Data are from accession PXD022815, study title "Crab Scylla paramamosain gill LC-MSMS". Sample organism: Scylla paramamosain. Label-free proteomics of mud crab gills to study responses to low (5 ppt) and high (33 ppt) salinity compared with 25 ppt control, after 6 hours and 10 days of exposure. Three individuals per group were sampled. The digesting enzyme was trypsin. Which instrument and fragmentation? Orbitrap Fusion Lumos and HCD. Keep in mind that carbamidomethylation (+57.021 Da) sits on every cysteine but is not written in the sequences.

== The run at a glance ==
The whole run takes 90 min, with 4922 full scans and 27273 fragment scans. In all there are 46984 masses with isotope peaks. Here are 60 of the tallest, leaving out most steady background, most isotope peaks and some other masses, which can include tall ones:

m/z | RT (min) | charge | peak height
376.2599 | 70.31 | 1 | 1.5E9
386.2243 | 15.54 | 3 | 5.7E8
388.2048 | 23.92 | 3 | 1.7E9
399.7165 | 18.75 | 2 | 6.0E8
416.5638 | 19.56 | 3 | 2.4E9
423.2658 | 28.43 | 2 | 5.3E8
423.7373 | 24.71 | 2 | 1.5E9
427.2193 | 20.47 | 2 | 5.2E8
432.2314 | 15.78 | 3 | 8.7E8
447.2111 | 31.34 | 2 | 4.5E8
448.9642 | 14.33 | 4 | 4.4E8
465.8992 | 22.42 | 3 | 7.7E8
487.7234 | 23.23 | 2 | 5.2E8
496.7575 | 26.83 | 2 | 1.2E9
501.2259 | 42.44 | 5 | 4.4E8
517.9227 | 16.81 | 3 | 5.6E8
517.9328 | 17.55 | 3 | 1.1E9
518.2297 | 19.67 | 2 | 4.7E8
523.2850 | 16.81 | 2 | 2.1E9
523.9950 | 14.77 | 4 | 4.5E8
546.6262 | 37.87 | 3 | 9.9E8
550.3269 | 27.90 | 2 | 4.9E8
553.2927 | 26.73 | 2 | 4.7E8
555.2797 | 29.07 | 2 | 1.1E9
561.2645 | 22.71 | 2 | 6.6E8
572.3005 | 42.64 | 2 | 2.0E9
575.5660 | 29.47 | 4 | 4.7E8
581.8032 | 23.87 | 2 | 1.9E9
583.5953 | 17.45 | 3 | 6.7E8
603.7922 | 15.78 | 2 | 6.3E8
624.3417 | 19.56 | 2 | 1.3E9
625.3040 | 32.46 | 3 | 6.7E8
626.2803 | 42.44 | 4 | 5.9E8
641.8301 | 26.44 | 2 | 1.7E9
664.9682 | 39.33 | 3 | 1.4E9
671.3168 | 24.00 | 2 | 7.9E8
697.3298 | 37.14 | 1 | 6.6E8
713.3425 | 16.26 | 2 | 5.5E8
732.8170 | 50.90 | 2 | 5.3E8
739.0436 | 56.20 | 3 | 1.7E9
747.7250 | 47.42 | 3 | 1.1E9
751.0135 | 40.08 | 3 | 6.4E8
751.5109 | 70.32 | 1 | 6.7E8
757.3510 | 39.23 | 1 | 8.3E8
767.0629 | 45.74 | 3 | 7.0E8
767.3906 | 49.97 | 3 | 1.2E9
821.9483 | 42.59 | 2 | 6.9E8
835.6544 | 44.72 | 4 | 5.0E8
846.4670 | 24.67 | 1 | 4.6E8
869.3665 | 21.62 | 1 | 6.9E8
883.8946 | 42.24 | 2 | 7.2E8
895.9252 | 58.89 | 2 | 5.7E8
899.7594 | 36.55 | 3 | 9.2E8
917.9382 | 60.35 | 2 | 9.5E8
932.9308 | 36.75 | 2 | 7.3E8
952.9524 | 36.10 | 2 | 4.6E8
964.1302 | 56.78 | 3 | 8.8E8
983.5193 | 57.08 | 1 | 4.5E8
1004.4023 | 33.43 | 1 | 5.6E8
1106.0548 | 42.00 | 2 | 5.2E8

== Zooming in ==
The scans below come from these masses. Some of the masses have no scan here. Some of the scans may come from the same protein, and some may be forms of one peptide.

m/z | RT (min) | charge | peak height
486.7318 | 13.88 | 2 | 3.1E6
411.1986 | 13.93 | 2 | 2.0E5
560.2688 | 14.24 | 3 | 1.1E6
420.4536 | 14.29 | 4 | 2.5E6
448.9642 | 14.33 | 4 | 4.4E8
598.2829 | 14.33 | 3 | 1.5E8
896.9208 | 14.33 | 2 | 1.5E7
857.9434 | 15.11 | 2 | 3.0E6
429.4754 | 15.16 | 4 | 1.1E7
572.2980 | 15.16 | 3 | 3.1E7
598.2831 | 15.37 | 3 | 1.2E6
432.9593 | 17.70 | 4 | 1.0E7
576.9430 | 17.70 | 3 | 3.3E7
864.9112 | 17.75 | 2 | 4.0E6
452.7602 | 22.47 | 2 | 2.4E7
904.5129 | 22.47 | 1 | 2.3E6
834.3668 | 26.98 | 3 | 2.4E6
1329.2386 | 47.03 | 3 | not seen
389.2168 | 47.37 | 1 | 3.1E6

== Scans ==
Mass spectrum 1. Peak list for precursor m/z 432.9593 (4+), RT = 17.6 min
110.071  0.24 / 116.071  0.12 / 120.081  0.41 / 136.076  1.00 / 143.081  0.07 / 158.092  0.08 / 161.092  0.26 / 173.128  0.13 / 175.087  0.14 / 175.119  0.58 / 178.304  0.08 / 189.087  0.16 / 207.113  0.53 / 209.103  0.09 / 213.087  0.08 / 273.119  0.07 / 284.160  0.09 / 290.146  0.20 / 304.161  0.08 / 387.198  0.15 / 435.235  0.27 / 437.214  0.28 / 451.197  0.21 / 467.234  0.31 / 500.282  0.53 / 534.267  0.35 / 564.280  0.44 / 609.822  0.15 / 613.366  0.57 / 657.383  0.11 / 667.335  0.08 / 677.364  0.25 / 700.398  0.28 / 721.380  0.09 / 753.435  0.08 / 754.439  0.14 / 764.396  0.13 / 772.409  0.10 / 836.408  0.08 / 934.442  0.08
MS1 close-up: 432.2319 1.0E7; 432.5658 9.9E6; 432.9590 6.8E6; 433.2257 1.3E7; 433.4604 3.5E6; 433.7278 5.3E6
Top hit: AYPDKRPM[Oxidation]GYPFDR (90%)
Annotated peaks: immonium F (120.081) | immonium Y (136.076) | y1-NH3 (158.092) | y1 (175.119) | a2 (207.113) | int PD (213.087) | y2-NH3 (273.119) | y2 (290.146) | a3 (304.161) | y3 (437.214) | y7++ (451.197) | y4 (534.267) | y8-CH4SO (934.442)

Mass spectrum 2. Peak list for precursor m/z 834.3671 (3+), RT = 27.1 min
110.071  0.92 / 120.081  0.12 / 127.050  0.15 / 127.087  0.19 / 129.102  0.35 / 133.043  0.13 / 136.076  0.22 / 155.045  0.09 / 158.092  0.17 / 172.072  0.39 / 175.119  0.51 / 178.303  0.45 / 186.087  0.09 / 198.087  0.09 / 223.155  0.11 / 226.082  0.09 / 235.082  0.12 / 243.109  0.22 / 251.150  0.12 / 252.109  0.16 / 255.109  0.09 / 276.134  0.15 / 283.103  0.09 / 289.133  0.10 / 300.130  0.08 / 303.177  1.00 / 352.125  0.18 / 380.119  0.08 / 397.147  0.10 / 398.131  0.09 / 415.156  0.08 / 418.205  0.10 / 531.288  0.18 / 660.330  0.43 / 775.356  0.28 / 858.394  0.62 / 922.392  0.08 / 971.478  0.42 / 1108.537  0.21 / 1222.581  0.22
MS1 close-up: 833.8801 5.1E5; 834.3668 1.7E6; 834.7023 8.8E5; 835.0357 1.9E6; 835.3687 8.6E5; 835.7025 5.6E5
Top hit: GNAGNCKDGGNAVNHLM[Oxidation]DELDAGR (90%)
Annotated peaks: immonium H (110.071) | immonium C(cam) (133.043) | b2-NH3 (155.045) | y1-NH3 (158.092) | b2 (172.072) | y1 (175.119) | int NA (186.087) | int HL-CO (223.155) | b3-NH3 (226.082) | b3 (243.109) | int HL (251.150) | int NH (252.109) | b4-NH3 (283.103) | int CK (289.133) | b4 (300.130) | y3 (303.177) | b5-NH3 (397.147) | y4 (418.205) | y5 (531.288) | y6 (660.330) | y7 (775.356) | y8-CH4SO (858.394) | y8 (922.392) | y9-CH4SO (971.478) | y10-CH4SO (1108.537) | y11-CH4SO (1222.581)

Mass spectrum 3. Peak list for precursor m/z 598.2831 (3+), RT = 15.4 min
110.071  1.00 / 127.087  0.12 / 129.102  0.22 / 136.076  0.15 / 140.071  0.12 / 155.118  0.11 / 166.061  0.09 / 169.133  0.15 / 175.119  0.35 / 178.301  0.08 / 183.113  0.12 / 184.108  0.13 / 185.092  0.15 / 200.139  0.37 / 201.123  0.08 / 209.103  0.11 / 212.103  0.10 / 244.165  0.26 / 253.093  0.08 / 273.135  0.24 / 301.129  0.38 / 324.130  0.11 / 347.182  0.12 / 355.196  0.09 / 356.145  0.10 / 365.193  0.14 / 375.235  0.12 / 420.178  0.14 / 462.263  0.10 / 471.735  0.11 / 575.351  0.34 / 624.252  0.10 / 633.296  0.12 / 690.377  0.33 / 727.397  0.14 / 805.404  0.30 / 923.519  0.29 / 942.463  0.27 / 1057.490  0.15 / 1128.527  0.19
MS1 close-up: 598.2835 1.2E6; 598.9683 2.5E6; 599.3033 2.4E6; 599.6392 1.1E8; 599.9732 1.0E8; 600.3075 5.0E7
Top hit: NIHYHADHDDTVSIR (99%)
Annotated peaks: immonium H (110.071) | immonium Y (136.076) | y1 (175.119) | int TV-H2O (183.113) | a2 (200.139) | int TV (201.123) | int HA (209.103) | int DH (253.093) | int HY-CO (273.135) | int HY (301.129) | int HAD (324.130) | b3-H2O (347.182) | b3 (365.193) | y3 (375.235) | y8++ (471.735) | y5 (575.351) | y11++ (633.296) | y6 (690.377) | y7 (805.404) | y8 (942.463) | y9 (1057.490) | y10 (1128.527)

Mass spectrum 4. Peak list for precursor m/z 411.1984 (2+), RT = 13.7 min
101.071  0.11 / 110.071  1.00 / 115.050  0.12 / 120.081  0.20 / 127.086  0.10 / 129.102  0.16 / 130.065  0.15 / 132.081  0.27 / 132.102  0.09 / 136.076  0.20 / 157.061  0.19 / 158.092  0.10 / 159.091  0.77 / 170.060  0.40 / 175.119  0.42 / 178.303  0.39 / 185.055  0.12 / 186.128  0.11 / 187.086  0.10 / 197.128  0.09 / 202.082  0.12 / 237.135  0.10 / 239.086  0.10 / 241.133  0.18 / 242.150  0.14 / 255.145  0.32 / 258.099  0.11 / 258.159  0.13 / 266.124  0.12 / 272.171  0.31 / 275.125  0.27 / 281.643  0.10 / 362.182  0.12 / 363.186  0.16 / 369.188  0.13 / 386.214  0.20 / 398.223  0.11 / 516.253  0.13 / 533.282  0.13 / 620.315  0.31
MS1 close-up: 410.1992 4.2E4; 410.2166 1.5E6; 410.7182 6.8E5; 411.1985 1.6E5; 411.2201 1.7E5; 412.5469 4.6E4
Top hit: SNSFNPR (99%)
Annotated peaks: immonium F (120.081) | y1-NH3 (158.092) | y1 (175.119) | b2-NH3 (185.055) | b2 (202.082) | y2-NH3 (255.145) | y2 (272.171) | y3-NH3 (369.188) | y3 (386.214) | y4-NH3 (516.253) | y4 (533.282) | y5 (620.315)

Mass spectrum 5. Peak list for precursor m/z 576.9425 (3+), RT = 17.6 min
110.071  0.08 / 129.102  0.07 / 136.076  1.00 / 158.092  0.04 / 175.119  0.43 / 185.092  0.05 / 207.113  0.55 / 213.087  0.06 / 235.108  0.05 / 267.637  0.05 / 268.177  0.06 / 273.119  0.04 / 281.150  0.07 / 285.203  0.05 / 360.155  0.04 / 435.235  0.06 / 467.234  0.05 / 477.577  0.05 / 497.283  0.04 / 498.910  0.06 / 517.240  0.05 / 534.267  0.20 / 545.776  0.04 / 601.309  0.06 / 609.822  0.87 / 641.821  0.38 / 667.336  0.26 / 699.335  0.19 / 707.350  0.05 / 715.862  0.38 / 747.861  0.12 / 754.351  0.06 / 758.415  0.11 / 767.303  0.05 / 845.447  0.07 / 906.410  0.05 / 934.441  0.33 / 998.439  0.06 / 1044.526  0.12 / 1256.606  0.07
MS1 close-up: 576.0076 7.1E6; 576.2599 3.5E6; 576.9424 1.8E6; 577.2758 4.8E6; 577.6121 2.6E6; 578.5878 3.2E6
Top hit: AYPDKRPM[Oxidation]GYPFDR (99%)
Annotated peaks: immonium Y (136.076) | y1-NH3 (158.092) | y1 (175.119) | int PD-CO (185.092) | a2 (207.113) | int PD (213.087) | b2 (235.108) | y4++ (267.637) | y2-NH3 (273.119) | int KR (285.203) | int PFD (360.155) | int PDKR (497.283) | y12+++ (498.910) | y4-NH3 (517.240) | y4 (534.267) | y10-CH4SO++ (609.822) | y10++ (641.821) | y11-CH4SO++ (667.336) | y11++ (699.335) | y12-CH4SO++ (715.862) | y12++ (747.861) | y6 (754.351) | y8-CH4SO (934.441) | y8 (998.439)

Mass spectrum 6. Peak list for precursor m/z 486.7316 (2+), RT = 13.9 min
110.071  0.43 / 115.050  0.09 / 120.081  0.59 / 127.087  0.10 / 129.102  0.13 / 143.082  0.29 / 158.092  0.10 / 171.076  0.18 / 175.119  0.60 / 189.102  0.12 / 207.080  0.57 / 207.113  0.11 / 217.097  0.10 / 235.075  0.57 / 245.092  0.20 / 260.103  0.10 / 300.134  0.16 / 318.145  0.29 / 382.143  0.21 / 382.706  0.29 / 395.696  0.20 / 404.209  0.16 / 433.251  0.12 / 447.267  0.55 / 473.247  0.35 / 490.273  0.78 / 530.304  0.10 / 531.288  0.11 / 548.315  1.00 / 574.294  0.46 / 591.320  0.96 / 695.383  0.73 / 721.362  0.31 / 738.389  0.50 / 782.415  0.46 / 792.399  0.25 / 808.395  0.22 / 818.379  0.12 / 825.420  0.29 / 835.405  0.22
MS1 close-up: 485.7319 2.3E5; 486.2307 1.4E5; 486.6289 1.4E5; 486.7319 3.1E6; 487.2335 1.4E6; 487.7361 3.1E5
Top hit: M[Oxidation]SFTGSK[Carbamyl]R (85%)
Annotated peaks: immonium F (120.081) | y1-NH3 (158.092) | b2-CH4SO (171.076) | y1 (175.119) | a2 (207.080) | b2 (235.075) | b3-CH4SO (318.145) | b3 (382.143) | y7-H2O++ (404.209) | y3 (433.251) | y4-NH3 (473.247) | y4 (490.273) | y5-NH3 (574.294) | y5 (591.320) | y6-NH3 (721.362) | y6 (738.389) | y7-NH3 (808.395) | y7 (825.420)

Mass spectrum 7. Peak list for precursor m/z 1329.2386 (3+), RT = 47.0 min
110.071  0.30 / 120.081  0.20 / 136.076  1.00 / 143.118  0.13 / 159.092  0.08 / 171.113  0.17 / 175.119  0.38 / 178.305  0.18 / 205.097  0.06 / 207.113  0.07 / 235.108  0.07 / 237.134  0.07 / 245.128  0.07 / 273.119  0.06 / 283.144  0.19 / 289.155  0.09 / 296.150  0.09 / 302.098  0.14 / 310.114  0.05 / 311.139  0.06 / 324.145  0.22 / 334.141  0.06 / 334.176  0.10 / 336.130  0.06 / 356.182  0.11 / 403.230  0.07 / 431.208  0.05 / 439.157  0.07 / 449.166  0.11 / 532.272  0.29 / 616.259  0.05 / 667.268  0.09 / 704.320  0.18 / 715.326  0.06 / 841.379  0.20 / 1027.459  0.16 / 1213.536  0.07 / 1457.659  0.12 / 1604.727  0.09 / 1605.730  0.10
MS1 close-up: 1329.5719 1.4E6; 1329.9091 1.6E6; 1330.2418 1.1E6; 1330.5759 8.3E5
Top hit: VAYFGEDVGM[Oxidation]NSHHVHWHM[Oxidation]DFPFWWHGDEIDR (90%)
Annotated peaks: immonium H (110.071) | immonium F (120.081) | immonium Y (136.076) | a2 (143.118) | immonium W (159.092) | b2 (171.113) | y1 (175.119) | int FG (205.097) | int AY-CO (207.113) | int AY (235.108) | int HV (237.134) | int FP (245.128) | y2-NH3 (273.119) | int YF-CO (283.144) | int HW-CO (296.150) | int GED (302.098) | int HGD (310.114) | int YF (311.139) | int HW (324.145) | int FGE (334.141) | b3 (334.176) | y3 (403.230) | int PFW (431.208) | int HGDE (439.157) | int FGED (449.166) | y4 (532.272) | y6 (704.320) | y7 (841.379) | y8 (1027.459) | y9 (1213.536) | y11 (1457.659) | y12 (1604.727) | y12 isotope (1605.730)

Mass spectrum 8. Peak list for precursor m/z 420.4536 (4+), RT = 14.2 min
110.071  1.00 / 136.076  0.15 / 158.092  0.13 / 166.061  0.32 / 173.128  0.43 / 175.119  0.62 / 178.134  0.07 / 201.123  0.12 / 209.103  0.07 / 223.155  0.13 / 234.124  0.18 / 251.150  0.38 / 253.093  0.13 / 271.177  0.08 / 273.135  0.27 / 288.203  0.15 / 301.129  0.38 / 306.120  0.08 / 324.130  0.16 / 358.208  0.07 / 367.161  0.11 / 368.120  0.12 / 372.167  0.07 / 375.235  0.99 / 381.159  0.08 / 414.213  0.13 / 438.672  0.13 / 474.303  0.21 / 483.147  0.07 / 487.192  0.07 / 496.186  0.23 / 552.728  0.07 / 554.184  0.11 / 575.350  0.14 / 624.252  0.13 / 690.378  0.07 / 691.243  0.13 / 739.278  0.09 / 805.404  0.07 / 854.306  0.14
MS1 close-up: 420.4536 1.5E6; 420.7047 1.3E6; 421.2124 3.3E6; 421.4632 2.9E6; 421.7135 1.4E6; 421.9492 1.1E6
Compared with scan 3, this peptide measures about 114.04 Da lighter. Shared peaks include scan 3's y1, y3, y5, y6 and y7. Moved by the same mass: that scan's b3 to 251.150 (b2 here).
Top hit: IHYHADHDDTVSIR (99%)
Annotated peaks: immonium H (110.071) | immonium Y (136.076) | y1-NH3 (158.092) | int TV-CO (173.128) | y1 (175.119) | int TV (201.123) | int HA (209.103) | a2 (223.155) | b2 (251.150) | int DH (253.093) | y2-NH3 (271.177) | int HY-CO (273.135) | y2 (288.203) | int HY (301.129) | int HAD (324.130) | y3-NH3 (358.208) | int DHD (368.120) | int YHA (372.167) | y3 (375.235) | b3 (414.213) | y4 (474.303) | int DHDD (483.147) | int YHAD (487.192) | b9++ (552.728) | y5 (575.350) | y6 (690.378) | y7 (805.404)

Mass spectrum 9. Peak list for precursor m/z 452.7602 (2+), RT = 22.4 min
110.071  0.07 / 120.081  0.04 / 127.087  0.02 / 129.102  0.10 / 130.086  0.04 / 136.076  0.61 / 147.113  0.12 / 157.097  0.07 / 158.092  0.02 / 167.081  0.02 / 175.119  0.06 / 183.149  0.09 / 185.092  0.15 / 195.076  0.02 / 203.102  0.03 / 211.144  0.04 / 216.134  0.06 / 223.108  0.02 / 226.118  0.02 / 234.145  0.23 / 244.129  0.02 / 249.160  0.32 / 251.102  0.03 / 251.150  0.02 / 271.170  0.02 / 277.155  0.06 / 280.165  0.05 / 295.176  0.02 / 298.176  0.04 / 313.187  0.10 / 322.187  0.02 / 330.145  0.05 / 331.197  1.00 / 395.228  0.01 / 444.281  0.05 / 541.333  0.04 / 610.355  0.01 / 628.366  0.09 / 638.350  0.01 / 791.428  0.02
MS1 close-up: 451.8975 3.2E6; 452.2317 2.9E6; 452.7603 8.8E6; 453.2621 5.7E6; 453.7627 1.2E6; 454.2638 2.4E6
Top hit: IYSPIPSK (99%)
Annotated peaks: y1-H2O (129.102) | y1-NH3 (130.086) | immonium Y (136.076) | y1 (147.113) | int SP-CO (157.097) | int SP-H2O (167.081) | int PI-CO (183.149) | int SP (185.092) | int PI (211.144) | y2-H2O (216.134) | int YS-CO (223.108) | y2 (234.145) | a2 (249.160) | int YS (251.102) | y5++ (271.170) | b2 (277.155) | int SPI-H2O (280.165) | int SPI (298.176) | y3-H2O (313.187) | y3 (331.197) | int SPIP (395.228) | y4 (444.281) | y5 (541.333) | y6-H2O (610.355) | y6 (628.366) | y7 (791.428)

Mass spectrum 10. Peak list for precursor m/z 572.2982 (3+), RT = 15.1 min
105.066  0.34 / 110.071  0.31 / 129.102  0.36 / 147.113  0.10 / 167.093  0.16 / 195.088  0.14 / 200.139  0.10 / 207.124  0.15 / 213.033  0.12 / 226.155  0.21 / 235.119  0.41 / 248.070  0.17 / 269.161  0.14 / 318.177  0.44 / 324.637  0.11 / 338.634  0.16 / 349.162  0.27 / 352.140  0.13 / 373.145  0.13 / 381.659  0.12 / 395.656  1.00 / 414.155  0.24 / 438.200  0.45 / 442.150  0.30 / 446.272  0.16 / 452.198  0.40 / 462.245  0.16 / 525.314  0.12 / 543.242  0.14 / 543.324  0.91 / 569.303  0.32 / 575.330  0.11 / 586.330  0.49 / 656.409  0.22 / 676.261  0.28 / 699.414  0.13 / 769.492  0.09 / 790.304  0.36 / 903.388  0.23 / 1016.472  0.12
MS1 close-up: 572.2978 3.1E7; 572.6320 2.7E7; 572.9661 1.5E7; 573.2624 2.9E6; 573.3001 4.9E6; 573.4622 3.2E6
Top hit: SCGHPHNLLLPK[Carbamyl]GNK (85%)
Annotated peaks: immonium H (110.071) | y1-H2O (129.102) | y1 (147.113) | int GH-CO (167.093) | int GH (195.088) | int HP-CO (207.124) | int HP (235.119) | b2 (248.070) | int PK[Carbamyl] (269.161) | y3 (318.177) | b6++ (338.634) | int PHN (349.162) | b7++ (395.656) | a4 (414.155) | b4 (442.150) | b8++ (452.198) | int PHNL (462.245) | y5-NH3 (569.303) | int PHNLL (575.330) | y5 (586.330) | b6 (676.261) | y6 (699.414) | b7 (790.304) | b8 (903.388) | b9 (1016.472)

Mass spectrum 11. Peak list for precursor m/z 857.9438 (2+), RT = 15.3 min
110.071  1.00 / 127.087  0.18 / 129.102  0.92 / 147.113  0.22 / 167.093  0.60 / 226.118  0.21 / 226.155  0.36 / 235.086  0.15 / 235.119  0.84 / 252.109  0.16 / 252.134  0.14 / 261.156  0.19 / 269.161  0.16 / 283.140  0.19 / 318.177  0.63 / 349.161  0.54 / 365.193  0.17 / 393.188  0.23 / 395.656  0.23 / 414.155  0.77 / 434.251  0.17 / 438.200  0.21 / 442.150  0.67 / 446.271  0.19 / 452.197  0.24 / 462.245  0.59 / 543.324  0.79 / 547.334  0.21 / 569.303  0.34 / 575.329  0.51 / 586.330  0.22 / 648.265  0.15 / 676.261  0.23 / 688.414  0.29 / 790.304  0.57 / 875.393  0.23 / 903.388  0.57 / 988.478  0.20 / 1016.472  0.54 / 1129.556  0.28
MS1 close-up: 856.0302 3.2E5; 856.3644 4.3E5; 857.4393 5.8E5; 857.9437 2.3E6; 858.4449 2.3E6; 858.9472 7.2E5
Same neutral mass as scan 10, in a different charge state and at about the same time. Shared peaks include that scan's b7, b7++, b8, b8++, b9, y1, y3 and y5.
Top hit: SCGHPHNLLLPK[Carbamyl]GNK (90%)
Annotated peaks: immonium H (110.071) | y1-H2O (129.102) | y1 (147.113) | y2 (261.156) | y3 (318.177) | int PHN (349.161) | int HNL (365.193) | b7++ (395.656) | a4 (414.155) | b4 (442.150) | b8++ (452.197) | int PHNL (462.245) | y5-NH3 (569.303) | int PHNLL (575.329) | y5 (586.330) | a6 (648.265) | b6 (676.261) | int PHNLLL (688.414) | b7 (790.304) | a8 (875.393) | b8 (903.388) | a9 (988.478) | b9 (1016.472) | b10 (1129.556)

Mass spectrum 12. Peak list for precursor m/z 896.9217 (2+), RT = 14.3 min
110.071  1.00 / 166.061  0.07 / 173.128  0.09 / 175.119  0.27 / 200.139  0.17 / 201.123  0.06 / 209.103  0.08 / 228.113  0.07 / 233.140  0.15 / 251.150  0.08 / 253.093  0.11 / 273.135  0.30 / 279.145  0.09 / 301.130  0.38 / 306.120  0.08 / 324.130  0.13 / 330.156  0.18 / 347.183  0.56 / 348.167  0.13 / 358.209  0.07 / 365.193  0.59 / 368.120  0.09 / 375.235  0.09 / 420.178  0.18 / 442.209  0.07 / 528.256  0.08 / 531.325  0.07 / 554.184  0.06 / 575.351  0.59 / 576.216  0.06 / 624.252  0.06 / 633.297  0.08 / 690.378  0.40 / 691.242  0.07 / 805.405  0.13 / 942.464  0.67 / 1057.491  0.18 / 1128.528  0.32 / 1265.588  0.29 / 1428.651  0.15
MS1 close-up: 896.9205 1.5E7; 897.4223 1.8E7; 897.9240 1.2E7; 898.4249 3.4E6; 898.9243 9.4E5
Same neutral mass as scan 3, in a different charge state. The peaks in common include scan 3's y3, y5, y6, y7, y8, y9, y10 and y11++.
Top hit: NIHYHADHDDTVSIR (99%)
Annotated peaks: immonium H (110.071) | int TV-CO (173.128) | y1 (175.119) | a2 (200.139) | int TV (201.123) | int HA (209.103) | int IH (251.150) | int DH (253.093) | int HY-CO (273.135) | int HY (301.130) | int HAD (324.130) | b3-H2O (347.183) | b3-NH3 (348.167) | y3-NH3 (358.209) | b3 (365.193) | int DHD (368.120) | y3 (375.235) | b4 (528.256) | y5 (575.351) | y11++ (633.297) | y6 (690.378) | y7 (805.405) | y8 (942.464) | y9 (1057.491) | y10 (1128.528) | y11 (1265.588) | y12 (1428.651)

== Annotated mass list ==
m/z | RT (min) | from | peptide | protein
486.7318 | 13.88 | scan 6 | M[Oxidation]SFTGSK[Carbamyl]R | a variant or close relative of Tyrosinase copper-binding domain-containing protein (A0AAW0UDF1)
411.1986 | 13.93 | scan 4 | SNSFNPR | a variant or close relative of Tyrosinase copper-binding domain-containing protein (A0AAW0UDF1)
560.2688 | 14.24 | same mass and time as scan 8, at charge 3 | IHYHADHDDTVSIR | a variant or close relative of Tyrosinase copper-binding domain-containing protein (A0AAW0UDF1)
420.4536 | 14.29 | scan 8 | IHYHADHDDTVSIR | a variant or close relative of Tyrosinase copper-binding domain-containing protein (A0AAW0UDF1)
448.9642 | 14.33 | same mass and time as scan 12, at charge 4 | NIHYHADHDDTVSIR | a variant or close relative of Tyrosinase copper-binding domain-containing protein (A0AAW0UDF1)
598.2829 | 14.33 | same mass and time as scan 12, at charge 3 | NIHYHADHDDTVSIR | a variant or close relative of Tyrosinase copper-binding domain-containing protein (A0AAW0UDF1)
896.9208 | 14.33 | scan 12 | NIHYHADHDDTVSIR | a variant or close relative of Tyrosinase copper-binding domain-containing protein (A0AAW0UDF1)
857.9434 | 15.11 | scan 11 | SCGHPHNLLLPK[Carbamyl]GNK | a variant or close relative of Tyrosinase copper-binding domain-containing protein (A0AAW0UDF1)
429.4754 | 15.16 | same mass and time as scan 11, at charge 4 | SCGHPHNLLLPK[Carbamyl]GNK | a variant or close relative of Tyrosinase copper-binding domain-containing protein (A0AAW0UDF1)
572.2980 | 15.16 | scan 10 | SCGHPHNLLLPK[Carbamyl]GNK | a variant or close relative of Tyrosinase copper-binding domain-containing protein (A0AAW0UDF1)
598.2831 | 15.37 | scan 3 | NIHYHADHDDTVSIR | a variant or close relative of Tyrosinase copper-binding domain-containing protein (A0AAW0UDF1)
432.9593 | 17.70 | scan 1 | AYPDKRPM[Oxidation]GYPFDR | a variant or close relative of Tyrosinase copper-binding domain-containing protein (A0AAW0UDF1)
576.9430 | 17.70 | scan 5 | AYPDKRPM[Oxidation]GYPFDR | a variant or close relative of Tyrosinase copper-binding domain-containing protein (A0AAW0UDF1)
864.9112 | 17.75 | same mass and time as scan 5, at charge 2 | AYPDKRPM[Oxidation]GYPFDR | a variant or close relative of Tyrosinase copper-binding domain-containing protein (A0AAW0UDF1)
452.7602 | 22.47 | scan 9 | IYSPIPSK | a variant or close relative of Tyrosinase copper-binding domain-containing protein (A0AAW0UDF1)
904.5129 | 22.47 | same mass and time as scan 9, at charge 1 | IYSPIPSK | a variant or close relative of Tyrosinase copper-binding domain-containing protein (A0AAW0UDF1)
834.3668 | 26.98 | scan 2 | GNAGNCKDGGNAVNHLM[Oxidation]DELDAGR | a variant or close relative of Tyrosinase copper-binding domain-containing protein (A0AAW0UDF1)
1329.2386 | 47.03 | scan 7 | VAYFGEDVGM[Oxidation]NSHHVHWHM[Oxidation]DFPFWWHGDEIDR | a variant or close relative of Tyrosinase copper-binding domain-containing protein (A0AAW0UDF1)
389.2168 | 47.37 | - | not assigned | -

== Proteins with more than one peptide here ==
- Scans 1, 2, 3, 4, 5, 6, 7, 8, 9, 10, 11 and 12: 9 peptides of Tyrosinase copper-binding domain-containing protein (O3P69_004988, A0AAW0UDF1) or of its close relatives.